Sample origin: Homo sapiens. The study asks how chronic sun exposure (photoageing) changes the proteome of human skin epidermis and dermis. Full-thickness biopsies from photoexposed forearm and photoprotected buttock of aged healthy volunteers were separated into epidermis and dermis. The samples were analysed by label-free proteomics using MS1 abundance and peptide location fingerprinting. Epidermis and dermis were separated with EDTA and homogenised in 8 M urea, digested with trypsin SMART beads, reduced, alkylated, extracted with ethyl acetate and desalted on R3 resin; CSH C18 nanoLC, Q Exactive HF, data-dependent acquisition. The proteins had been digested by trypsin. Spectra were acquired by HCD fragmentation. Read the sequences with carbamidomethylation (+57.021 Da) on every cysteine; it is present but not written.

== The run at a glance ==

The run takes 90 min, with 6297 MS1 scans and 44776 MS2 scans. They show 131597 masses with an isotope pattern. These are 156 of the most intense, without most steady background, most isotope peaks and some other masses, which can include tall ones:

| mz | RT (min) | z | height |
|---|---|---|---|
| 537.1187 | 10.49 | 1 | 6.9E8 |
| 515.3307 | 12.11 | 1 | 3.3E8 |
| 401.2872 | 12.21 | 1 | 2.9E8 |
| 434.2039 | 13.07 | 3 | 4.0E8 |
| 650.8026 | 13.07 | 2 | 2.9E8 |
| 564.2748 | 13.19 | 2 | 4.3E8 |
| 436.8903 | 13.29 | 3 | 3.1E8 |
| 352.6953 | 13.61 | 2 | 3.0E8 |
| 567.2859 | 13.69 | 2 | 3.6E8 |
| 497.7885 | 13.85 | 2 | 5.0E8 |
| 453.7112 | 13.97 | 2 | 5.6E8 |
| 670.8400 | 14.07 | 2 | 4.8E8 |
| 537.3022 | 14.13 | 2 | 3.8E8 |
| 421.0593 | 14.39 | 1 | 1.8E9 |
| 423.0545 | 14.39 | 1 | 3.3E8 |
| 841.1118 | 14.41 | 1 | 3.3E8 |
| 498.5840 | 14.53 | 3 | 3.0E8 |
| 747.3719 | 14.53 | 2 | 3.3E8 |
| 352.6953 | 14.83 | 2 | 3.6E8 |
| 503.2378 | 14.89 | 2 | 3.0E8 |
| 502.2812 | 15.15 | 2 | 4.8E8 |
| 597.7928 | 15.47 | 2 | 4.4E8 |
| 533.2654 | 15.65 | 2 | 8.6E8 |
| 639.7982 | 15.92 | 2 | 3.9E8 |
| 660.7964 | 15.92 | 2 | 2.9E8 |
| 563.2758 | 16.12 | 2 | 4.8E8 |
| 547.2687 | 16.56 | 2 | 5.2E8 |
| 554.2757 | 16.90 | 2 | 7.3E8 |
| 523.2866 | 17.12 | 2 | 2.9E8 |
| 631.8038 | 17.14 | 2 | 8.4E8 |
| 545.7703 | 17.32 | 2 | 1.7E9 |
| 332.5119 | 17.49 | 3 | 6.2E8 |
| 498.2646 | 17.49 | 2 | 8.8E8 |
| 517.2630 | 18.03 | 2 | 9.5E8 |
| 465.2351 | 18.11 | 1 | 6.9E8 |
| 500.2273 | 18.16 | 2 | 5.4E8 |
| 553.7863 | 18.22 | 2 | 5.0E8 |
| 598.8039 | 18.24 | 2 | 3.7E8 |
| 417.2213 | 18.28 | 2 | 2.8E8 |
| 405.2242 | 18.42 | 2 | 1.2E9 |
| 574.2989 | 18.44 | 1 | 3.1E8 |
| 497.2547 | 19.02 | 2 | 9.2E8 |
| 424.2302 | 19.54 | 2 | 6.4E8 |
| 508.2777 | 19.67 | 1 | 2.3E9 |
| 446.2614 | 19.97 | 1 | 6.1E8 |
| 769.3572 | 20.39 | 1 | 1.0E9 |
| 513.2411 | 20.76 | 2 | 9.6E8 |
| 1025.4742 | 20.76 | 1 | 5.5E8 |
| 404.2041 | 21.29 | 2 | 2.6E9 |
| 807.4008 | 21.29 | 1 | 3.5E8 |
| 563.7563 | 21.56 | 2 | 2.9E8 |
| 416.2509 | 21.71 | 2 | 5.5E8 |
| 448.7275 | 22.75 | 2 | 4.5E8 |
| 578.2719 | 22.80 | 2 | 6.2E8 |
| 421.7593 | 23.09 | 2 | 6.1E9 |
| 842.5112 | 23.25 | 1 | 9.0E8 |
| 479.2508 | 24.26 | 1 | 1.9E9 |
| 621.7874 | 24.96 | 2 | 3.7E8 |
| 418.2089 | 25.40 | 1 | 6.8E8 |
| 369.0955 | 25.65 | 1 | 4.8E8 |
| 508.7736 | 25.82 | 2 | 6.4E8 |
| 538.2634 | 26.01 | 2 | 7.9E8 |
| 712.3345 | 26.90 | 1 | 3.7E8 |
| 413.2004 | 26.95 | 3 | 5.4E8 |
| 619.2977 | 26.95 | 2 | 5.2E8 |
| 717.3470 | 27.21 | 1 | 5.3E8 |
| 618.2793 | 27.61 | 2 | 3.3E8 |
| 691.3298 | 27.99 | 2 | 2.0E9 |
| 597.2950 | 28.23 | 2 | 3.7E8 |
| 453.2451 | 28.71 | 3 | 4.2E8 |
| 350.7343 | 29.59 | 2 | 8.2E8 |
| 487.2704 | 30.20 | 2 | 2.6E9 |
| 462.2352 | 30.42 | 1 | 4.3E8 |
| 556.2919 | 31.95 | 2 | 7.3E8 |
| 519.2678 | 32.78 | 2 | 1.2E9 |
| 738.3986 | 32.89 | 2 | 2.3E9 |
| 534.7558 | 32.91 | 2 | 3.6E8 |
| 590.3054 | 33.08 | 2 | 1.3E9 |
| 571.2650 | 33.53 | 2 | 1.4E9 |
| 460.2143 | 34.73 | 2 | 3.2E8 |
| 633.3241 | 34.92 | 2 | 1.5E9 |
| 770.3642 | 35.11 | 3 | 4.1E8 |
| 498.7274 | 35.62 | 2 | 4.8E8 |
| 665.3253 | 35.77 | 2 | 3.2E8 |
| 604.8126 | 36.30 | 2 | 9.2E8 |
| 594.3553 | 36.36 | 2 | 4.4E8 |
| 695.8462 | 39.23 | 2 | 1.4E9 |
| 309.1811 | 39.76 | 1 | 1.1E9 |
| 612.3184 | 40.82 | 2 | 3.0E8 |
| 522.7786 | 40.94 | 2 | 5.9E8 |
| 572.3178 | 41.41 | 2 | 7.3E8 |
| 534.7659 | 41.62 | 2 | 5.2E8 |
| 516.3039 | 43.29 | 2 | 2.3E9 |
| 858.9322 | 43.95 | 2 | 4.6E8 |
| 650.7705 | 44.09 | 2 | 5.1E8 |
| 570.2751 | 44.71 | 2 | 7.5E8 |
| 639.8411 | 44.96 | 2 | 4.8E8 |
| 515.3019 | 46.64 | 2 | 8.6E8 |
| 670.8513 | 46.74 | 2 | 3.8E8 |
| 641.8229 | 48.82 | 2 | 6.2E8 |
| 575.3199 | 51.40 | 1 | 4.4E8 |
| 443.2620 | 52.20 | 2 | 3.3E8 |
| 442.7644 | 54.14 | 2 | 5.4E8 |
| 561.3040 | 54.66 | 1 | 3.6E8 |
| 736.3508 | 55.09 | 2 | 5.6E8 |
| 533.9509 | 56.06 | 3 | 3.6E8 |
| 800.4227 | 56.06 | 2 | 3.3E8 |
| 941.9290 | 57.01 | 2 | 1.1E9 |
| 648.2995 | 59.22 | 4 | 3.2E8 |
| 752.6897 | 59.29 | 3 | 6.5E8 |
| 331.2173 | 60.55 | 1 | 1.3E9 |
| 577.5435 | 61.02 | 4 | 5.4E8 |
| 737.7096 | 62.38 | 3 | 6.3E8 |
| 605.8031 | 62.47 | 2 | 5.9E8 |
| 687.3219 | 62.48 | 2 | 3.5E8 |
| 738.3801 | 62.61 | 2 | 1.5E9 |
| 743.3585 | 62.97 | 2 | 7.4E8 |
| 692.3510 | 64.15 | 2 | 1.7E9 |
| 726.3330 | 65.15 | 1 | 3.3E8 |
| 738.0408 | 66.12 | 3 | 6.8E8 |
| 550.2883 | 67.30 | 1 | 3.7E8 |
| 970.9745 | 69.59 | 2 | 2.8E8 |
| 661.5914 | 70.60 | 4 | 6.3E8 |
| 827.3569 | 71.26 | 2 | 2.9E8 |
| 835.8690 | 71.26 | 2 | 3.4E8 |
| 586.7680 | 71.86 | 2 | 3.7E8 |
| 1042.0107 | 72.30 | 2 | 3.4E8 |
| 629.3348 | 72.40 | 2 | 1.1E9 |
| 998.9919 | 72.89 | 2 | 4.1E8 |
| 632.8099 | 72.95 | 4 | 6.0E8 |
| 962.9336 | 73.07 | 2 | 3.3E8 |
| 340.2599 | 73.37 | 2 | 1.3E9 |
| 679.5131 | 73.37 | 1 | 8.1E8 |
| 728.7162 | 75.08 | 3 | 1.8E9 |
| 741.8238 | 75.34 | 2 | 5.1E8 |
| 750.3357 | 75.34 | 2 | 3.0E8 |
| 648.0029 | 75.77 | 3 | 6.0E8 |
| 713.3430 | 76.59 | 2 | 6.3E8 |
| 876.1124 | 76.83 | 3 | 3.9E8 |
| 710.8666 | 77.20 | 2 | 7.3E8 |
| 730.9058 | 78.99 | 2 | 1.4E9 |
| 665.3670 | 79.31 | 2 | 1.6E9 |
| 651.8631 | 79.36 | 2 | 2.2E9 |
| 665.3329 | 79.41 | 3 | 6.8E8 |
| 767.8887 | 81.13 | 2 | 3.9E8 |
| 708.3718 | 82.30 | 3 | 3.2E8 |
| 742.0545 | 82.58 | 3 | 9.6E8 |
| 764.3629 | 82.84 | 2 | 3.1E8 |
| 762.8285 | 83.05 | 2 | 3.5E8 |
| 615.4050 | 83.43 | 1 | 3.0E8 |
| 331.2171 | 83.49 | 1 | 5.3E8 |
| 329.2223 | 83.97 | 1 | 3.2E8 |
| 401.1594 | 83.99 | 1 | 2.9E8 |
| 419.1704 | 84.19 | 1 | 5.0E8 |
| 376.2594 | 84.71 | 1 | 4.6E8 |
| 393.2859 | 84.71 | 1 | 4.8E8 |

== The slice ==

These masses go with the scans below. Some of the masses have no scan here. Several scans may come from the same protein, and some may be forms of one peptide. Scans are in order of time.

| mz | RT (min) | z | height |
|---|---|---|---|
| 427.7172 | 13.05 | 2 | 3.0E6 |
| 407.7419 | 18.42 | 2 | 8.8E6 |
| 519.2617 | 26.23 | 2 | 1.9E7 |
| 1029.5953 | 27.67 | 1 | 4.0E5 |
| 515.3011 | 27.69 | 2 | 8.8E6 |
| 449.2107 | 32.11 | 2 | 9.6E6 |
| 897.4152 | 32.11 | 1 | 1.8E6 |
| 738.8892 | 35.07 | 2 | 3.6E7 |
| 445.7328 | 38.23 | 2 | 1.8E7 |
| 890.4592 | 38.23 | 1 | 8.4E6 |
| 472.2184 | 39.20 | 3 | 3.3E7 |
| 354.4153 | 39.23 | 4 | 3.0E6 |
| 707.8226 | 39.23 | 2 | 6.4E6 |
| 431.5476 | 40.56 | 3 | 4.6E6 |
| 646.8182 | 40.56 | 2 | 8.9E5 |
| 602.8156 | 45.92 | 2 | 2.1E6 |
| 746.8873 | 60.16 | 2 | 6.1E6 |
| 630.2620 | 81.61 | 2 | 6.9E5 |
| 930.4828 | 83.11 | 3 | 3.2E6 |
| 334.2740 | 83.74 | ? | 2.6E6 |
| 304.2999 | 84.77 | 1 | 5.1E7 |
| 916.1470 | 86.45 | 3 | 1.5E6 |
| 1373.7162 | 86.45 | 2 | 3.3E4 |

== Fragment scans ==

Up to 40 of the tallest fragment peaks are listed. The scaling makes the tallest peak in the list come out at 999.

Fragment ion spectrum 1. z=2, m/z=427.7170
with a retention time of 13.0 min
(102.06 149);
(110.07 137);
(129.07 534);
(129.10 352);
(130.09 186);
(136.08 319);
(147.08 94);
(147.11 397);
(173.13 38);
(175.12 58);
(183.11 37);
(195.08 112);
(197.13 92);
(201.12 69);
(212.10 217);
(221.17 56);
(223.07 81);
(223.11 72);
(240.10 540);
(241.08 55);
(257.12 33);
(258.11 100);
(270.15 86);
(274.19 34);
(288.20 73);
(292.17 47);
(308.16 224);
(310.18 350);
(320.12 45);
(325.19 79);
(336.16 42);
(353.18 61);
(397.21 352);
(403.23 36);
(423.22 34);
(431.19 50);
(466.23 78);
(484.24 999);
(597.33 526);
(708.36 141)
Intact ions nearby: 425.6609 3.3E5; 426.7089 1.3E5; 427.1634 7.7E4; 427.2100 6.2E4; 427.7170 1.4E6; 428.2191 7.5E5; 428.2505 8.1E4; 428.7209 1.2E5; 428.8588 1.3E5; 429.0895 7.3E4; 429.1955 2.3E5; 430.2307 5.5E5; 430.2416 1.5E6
Marked peaks:
147.11: y1
310.18: y2
397.21: y3
484.24: y4
597.33: y5
258.11: b2
129.10: y1-H2O
130.09: y1-NH3
292.17: y2-H2O
466.23: y4-H2O
708.36: y6-NH3
240.10: b2-H2O
241.08: b2-NH3
353.18: b3-H2O
102.06: a1
173.13: int IS-CO
183.11: int IS-H2O
201.12: int IS
136.08: imm. Y
Top candidate: EQISSYK (prob. 99%)

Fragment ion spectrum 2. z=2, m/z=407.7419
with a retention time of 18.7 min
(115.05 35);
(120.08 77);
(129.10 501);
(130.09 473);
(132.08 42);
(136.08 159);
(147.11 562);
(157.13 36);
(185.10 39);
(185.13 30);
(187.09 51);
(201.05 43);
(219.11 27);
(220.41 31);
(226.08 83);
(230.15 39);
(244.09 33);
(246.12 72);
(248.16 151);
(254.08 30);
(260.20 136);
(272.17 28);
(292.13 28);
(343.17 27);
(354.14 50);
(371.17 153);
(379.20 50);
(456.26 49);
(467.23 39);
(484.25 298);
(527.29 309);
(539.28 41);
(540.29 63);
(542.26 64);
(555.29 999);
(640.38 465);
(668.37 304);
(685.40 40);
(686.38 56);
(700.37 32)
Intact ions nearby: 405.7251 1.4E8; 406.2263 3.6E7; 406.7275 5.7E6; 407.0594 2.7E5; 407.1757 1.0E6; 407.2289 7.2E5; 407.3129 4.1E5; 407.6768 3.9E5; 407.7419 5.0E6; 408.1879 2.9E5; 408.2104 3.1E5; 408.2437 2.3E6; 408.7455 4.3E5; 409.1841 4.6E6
Marked peaks:
147.11: y1
260.20: y2
185.10: b1
371.17: b3
484.25: b4
555.29: b5
668.37: b6
129.10: y1-H2O
130.09: y1-NH3
354.14: b3-NH3
467.23: b4-NH3
343.17: a3
456.26: a4
527.29: a5
640.38: a6
157.13: int IA-CO
185.13: int IA
Top candidate: [+27.9949]-RGEIAIK (prob. 65%) or [+27.9949]-RGEIIAK (prob. 5%) or another sequence or form (prob. 30%)
The order of two neighbouring residues is in doubt.

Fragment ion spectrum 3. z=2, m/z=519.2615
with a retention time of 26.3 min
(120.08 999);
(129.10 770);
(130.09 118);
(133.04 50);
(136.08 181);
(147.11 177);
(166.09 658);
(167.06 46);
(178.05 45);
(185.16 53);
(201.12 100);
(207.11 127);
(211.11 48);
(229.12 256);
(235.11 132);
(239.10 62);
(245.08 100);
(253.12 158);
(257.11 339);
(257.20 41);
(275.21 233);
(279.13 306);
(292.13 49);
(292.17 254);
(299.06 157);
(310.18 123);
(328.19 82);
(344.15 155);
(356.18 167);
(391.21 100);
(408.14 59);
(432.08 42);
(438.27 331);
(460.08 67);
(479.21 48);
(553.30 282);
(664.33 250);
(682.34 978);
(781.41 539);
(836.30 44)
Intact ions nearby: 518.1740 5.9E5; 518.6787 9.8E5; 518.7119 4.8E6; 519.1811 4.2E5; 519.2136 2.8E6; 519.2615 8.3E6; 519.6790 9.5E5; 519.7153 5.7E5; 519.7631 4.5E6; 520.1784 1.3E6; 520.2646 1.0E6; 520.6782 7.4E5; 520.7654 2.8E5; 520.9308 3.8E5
Marked peaks:
147.11: y1
275.21: y2
438.27: y3
553.30: y4
682.34: y5
781.41: y6
391.21: y6(2+)
257.11: b2
356.18: b3
129.10: y1-H2O
130.09: y1-NH3
257.20: y2-H2O
664.33: y5-H2O
239.10: b2-H2O
229.12: a2
328.19: a3
245.08: int ED
292.17: int YK
344.15: int VED
408.14: int EDY
136.08: imm. Y
Top candidate: [+27.9949]-EVVEDYKK (prob. 85%) or another sequence or form (prob. 15%)

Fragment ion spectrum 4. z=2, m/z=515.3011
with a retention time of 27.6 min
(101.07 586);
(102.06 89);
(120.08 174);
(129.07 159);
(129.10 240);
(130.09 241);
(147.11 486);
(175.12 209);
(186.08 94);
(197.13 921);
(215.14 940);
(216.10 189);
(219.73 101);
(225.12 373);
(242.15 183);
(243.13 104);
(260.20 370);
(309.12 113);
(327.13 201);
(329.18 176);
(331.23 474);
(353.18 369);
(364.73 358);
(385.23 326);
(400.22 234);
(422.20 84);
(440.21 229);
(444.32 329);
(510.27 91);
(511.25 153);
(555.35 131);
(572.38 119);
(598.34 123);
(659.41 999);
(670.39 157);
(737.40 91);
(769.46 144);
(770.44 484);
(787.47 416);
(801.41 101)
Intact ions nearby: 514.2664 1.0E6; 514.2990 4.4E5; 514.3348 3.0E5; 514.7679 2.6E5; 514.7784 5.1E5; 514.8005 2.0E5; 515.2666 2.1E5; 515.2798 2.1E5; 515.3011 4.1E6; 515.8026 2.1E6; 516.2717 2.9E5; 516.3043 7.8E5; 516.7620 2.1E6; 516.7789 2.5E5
Marked peaks:
147.11: y1
260.20: y2
331.23: y3
444.32: y4
572.38: y5
659.41: y6
787.47: y7
243.13: b2
129.10: y1-H2O
130.09: y1-NH3
555.35: y5-NH3
769.46: y7-H2O
770.44: y7-NH3
385.23: y7-H2O(2+)
225.12: b2-H2O
353.18: b3-H2O
440.21: b4-H2O
102.06: a1
215.14: a2
216.10: int QS
242.15: int LQ
329.18: int LQS
400.22: int SQLA
101.07: imm. Q
Top candidate: ELQSQLALK (prob. 99%)

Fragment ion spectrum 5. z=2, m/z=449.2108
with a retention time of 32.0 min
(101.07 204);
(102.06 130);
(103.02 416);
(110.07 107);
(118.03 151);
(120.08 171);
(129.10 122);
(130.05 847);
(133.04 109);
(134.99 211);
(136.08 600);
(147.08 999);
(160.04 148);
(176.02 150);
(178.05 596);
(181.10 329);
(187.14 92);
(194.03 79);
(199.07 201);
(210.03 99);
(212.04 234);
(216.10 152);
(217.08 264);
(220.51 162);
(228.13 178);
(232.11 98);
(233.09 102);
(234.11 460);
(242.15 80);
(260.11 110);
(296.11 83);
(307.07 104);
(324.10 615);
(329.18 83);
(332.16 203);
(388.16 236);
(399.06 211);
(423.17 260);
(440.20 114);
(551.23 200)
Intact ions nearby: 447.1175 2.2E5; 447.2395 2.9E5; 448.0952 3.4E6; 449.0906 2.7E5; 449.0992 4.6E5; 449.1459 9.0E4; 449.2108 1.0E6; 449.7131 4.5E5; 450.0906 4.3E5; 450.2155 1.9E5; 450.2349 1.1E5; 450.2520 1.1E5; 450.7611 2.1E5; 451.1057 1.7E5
Marked peaks:
147.08: y1
234.11: y2
324.10: b2
423.17: b3
551.23: b4
130.05: y1-NH3
216.10: y2-H2O
217.08: y2-NH3
329.18: y3-H2O
296.11: a2
228.13: int VQ
232.11: int CV-CO
242.15: int QL
260.11: int CV
388.16: int CVQ
101.07: imm. Q
133.04: imm. C(cam)
136.08: imm. Y
Top candidate: YCVQLSQ (prob. 98%)

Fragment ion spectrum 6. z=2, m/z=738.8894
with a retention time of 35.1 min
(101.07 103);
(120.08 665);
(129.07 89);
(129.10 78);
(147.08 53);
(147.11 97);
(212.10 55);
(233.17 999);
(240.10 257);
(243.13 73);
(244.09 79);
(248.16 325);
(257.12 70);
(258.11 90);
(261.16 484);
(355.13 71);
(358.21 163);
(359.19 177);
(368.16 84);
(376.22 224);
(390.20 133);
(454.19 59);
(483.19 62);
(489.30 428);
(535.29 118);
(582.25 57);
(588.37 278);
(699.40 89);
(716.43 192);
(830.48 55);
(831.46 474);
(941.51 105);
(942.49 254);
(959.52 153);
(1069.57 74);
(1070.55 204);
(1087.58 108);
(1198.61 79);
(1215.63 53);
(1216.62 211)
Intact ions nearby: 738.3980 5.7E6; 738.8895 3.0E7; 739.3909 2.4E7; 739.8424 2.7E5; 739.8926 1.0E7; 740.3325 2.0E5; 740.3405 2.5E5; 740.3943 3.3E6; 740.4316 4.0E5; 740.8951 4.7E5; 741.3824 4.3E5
Marked peaks:
147.11: y1
248.16: y2
831.46: y7
959.52: y8
1087.58: y9
1216.62: y10
261.16: b2
390.20: b3
129.10: y1-H2O
359.19: y3-H2O
699.40: y6-H2O
941.51: y8-H2O
942.49: y8-NH3
1069.57: y9-H2O
1070.55: y9-NH3
535.29: y9-H2O(2+)
1198.61: y10-H2O
233.17: a2
240.10: int EQ-H2O
243.13: int LE
257.12: int QQ
258.11: int EQ
101.07: imm. Q
120.08: imm. F
Top candidate: FLEQQNQVLETK (prob. 99%)

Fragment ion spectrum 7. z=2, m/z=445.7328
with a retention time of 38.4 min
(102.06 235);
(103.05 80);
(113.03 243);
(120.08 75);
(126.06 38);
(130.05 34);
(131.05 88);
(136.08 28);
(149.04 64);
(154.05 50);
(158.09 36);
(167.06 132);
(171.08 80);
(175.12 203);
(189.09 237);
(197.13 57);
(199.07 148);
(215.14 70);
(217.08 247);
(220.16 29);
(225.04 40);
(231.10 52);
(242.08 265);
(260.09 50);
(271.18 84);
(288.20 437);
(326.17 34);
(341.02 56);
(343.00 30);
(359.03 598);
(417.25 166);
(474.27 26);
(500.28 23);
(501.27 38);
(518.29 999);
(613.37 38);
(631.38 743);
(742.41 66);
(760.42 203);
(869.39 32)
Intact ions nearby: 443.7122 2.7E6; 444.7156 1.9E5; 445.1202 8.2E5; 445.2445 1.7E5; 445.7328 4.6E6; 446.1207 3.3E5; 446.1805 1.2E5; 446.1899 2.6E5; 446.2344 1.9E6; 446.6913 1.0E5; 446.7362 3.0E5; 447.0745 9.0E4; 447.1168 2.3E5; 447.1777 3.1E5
Marked peaks:
175.12: y1
288.20: y2
417.25: y3
518.29: y4
631.38: y5
760.42: y6
131.05: b1
260.09: b2
158.09: y1-NH3
271.18: y2-NH3
500.28: y4-H2O
501.27: y4-NH3
613.37: y5-H2O
742.41: y6-H2O
242.08: b2-H2O
103.05: a1
197.13: int IT-H2O
215.14: int IT
231.10: int TE
102.06: imm. E
Top candidate: [+43.0058]-SEITELR (prob. 90%)

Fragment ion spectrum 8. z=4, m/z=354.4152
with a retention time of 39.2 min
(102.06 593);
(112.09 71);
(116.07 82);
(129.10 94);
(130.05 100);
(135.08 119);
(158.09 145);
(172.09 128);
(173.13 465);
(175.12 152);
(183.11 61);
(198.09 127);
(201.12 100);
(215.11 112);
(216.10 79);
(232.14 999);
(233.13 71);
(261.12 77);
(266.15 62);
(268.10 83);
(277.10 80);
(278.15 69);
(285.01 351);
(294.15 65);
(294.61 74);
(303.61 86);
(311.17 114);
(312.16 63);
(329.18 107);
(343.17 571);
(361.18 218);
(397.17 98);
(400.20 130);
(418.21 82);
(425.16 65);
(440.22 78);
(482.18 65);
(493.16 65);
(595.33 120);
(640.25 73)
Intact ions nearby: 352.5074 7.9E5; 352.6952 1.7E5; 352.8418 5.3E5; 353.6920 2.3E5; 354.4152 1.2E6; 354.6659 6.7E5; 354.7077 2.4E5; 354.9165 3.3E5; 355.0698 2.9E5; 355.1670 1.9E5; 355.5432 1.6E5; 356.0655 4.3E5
Marked peaks:
175.12: y1
232.14: y2
361.18: y3
216.10: b2
329.18: b3
482.18: b4
640.25: b6
158.09: y1-NH3
215.11: y2-NH3
343.17: y3-H2O
172.09: y3-H2O(2+)
198.09: b2-H2O
311.17: b3-H2O
312.16: b3-NH3
173.13: int SL-CO
183.11: int SL-H2O
201.12: int SL
425.16: int SLE[+23.9581]A
102.06: imm. E
112.09: imm. R-NH3
Top candidate: QSLEASLAETEGR with an aluminium ion in place of three protons (+23.958 Da); the site is not settled (prob. 90%)

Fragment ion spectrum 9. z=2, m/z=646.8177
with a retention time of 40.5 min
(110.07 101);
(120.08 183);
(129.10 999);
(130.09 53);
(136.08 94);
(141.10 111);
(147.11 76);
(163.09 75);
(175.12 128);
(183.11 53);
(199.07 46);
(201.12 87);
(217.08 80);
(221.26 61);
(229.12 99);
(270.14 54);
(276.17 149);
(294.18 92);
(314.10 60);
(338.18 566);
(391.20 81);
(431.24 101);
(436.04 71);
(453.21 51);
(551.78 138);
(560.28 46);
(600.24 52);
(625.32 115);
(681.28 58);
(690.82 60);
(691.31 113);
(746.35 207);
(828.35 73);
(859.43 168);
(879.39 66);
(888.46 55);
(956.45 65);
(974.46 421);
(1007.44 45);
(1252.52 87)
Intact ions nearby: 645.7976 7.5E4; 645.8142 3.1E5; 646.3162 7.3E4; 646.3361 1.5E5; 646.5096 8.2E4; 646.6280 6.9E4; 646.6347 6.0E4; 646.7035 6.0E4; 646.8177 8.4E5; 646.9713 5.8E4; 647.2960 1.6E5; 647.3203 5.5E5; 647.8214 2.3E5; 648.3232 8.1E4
Marked peaks:
147.11: y1
294.18: y2
431.24: y3
560.28: y4
746.35: y6
859.43: y7
974.46: y8
551.78: y9(2+)
129.10: y1-H2O
130.09: y1-NH3
276.17: y2-H2O
956.45: y8-H2O
163.09: a1
110.07: imm. H
120.08: imm. F
Top candidate: [+43.0058]-FKDLGEEHFK (prob. 85%) or another sequence or form (prob. 15%)

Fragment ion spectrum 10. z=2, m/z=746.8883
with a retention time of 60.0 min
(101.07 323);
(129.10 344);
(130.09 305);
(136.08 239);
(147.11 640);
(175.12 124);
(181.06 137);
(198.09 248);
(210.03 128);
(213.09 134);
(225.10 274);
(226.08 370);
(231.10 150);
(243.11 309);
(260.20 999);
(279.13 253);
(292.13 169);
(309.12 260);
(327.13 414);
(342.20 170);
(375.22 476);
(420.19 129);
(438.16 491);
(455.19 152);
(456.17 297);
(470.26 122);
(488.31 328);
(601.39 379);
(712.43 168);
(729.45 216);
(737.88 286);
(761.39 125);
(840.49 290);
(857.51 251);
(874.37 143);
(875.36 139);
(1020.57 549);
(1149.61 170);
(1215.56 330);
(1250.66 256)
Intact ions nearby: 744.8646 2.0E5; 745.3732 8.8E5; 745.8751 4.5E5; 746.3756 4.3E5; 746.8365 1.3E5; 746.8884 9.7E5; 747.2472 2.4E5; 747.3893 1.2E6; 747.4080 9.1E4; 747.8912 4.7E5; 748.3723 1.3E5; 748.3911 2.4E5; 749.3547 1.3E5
Marked peaks:
147.11: y1
260.20: y2
375.22: y3
488.31: y4
601.39: y5
729.45: y6
857.51: y7
1020.57: y8
1149.61: y9
1250.66: y10
243.11: b2
129.10: y1-H2O
130.09: y1-NH3
712.43: y6-NH3
840.49: y7-NH3
225.10: b2-H2O
226.08: b2-NH3
327.13: b3-NH3
455.19: b4-H2O
456.17: b4-NH3
874.37: b7-H2O
1215.56: b10-H2O
101.07: a1
737.88: p-H2O(2+)
213.09: int TE-H2O
231.10: int TE
292.13: int YQ
342.20: int LLD
420.19: int YQQ
470.26: int QLLD
136.08: imm. Y
Top candidate: QNTEYQQLLDIK (prob. 99%)

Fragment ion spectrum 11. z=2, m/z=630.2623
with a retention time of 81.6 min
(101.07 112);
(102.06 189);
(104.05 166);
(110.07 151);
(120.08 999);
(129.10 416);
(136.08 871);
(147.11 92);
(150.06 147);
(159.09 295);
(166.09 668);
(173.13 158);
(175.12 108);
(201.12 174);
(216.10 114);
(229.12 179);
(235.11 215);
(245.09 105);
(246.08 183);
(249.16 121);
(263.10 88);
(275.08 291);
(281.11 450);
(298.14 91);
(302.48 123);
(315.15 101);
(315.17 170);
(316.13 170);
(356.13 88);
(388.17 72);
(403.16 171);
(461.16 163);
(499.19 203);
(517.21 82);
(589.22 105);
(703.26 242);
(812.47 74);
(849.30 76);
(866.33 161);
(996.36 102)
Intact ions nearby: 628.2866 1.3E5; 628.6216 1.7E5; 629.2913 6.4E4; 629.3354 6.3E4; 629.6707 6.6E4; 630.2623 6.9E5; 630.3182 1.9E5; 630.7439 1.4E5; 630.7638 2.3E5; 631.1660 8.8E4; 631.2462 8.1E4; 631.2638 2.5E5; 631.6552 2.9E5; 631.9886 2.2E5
Marked peaks:
166.09: y1
281.11: y2
275.08: b2
461.16: b3
589.22: b4
703.26: b5
866.33: b6
263.10: y2-H2O
849.30: b6-NH3
201.12: int LD-CO
229.12: int LD
315.15: int WQ
101.07: imm. Q
120.08: imm. F
136.08: imm. Y
159.09: imm. W
Top candidate: NCWQNYLDF (prob. 99%)

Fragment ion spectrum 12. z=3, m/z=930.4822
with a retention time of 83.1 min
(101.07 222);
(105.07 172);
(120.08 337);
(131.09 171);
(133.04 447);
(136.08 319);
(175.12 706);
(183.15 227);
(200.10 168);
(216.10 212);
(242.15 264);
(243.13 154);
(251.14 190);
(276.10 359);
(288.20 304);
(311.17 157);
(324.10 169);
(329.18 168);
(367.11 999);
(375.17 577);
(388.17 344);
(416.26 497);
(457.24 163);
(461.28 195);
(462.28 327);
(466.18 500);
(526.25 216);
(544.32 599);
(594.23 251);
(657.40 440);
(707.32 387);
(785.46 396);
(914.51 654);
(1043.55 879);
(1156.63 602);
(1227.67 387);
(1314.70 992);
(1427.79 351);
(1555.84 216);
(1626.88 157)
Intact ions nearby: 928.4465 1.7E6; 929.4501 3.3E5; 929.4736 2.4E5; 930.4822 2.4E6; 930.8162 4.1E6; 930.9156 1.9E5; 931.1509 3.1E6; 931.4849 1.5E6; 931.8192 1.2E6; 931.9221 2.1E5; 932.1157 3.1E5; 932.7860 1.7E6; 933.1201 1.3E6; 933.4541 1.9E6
Marked peaks:
175.12: y1
288.20: y2
416.26: y3
544.32: y4
657.40: y5
785.46: y6
914.51: y7
1043.55: y8
1156.63: y9
1227.67: y10
1314.70: y11
1427.79: y12
1555.84: y13
1626.88: y14
367.11: b2
466.18: b3
594.23: b4
707.32: b5
200.10: int QA
216.10: int SQ
242.15: int QL
243.13: int LE
311.17: int QLS-H2O
329.18: int QLS
388.17: int CVQ
457.24: int QLSQ
101.07: imm. Q
133.04: imm. C(cam)
136.08: imm. Y
Top candidate: [+43.0058]-YCVQLSQIQAQISALEEQLQQIR (prob. 85%) or another sequence or form (prob. 15%)

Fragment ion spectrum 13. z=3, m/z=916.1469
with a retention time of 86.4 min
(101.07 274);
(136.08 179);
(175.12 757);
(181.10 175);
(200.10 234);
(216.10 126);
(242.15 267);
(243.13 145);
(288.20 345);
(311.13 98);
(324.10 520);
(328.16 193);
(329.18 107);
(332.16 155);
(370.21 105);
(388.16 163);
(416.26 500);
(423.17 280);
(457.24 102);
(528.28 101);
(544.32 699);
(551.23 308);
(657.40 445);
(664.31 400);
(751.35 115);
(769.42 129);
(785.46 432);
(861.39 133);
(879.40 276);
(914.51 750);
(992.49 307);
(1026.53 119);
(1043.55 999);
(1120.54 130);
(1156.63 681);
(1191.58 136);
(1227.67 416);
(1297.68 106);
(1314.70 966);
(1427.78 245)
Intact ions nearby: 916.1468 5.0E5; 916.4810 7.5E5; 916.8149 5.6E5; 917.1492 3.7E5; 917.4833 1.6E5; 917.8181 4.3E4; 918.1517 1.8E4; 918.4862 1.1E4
Compared with scan 12, the neutral mass is about 43.01 Da lighter. The peaks in common include scan 12's y5, y6, y7, y8, y9, y10, y11 and y12. Moved by the same mass: scan 12's b2 to 324.10, b3 to 423.17, b4 to 551.23, b5 to 664.31.
Marked peaks:
175.12: y1
288.20: y2
416.26: y3
544.32: y4
657.40: y5
785.46: y6
914.51: y7
1043.55: y8
1156.63: y9
1227.67: y10
1314.70: y11
1427.78: y12
324.10: b2
423.17: b3
551.23: b4
664.31: b5
751.35: b6
879.40: b7
992.49: b8
1120.54: b9
1191.58: b10
1026.53: y8-NH3
1297.68: y11-NH3
769.42: y13-H2O(2+)
861.39: b7-H2O
200.10: int QA
216.10: int SQ
242.15: int QL
243.13: int LE
328.16: int QAQ
329.18: int QLS
370.21: int QIQ
388.16: int CVQ
457.24: int QLSQ
101.07: imm. Q
136.08: imm. Y
Top candidate: YCVQLSQIQAQISALEEQLQQIR (prob. 99%)

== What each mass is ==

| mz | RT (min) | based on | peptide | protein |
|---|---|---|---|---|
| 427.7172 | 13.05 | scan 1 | EQISSYK | KRT10 (or a close relative) |
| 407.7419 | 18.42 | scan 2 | [+27.9949]-RGEIAIK (uncertain) | - |
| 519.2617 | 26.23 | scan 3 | [+27.9949]-EVVEDYKK | KRT73 (or a close relative) |
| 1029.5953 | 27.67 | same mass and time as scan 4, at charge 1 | ELQSQLALK | KRT10 (or a close relative) |
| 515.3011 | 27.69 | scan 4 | ELQSQLALK | KRT10 (or a close relative) |
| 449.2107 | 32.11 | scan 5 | YCVQLSQ | KRT10 (or a close relative) |
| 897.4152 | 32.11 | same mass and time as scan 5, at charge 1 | YCVQLSQ | KRT10 (or a close relative) |
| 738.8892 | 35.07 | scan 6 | FLEQQNQVLETK | KRT73 (or a close relative) |
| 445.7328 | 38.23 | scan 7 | [+43.0058]-SEITELR | KRT10 (or a close relative) |
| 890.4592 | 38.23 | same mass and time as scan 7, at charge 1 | [+43.0058]-SEITELR | KRT10 (or a close relative) |
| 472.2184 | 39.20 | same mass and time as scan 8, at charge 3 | QSLEASLAETEGR and an aluminium ion in place of three protons (+23.958 Da), position not fixed by the fragments | KRT10 (or a close relative) |
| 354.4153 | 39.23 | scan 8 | QSLEASLAETEGR + an aluminium ion in place of three protons (+23.958 Da) (site open) | KRT10 (or a close relative) |
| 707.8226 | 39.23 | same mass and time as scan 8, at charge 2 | QSLEASLAETEGR and an aluminium ion in place of three protons (+23.958 Da), position not fixed by the fragments | KRT10 (or a close relative) |
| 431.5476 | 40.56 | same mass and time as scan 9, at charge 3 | [+43.0058]-FKDLGEEHFK | ALB of Bos taurus, a contaminant |
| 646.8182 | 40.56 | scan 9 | [+43.0058]-FKDLGEEHFK | ALB of Bos taurus, a contaminant |
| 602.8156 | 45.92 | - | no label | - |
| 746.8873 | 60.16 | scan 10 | QNTEYQQLLDIK | KRT10 (or a close relative) |
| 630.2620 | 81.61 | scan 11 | NCWQNYLDF | COX6B1 |
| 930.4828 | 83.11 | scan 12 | [+43.0058]-YCVQLSQIQAQISALEEQLQQIR | KRT10 (or a close relative) |
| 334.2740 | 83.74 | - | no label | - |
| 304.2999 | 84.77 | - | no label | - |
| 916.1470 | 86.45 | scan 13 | YCVQLSQIQAQISALEEQLQQIR | KRT10 (or a close relative) |
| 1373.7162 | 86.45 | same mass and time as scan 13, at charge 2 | YCVQLSQIQAQISALEEQLQQIR | KRT10 (or a close relative) |

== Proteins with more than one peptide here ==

- Scans 1, 4, 5, 7, 8, 10, 12 and 13: 7 peptides of Keratin, type I cytoskeletal 10 (KRT10, P13645). These scans cover residues 356-369, 378-422 and 428-439 of its 584 residues. 2 of the peptides could also come from a close relative.
- Scans 3 and 6: 2 peptides of Keratin, type II cytoskeletal 73 (KRT73, Q86Y46). These scans cover residues 152-163 and 213-220 of its 540 residues. 1 of the peptides could also come from a close relative.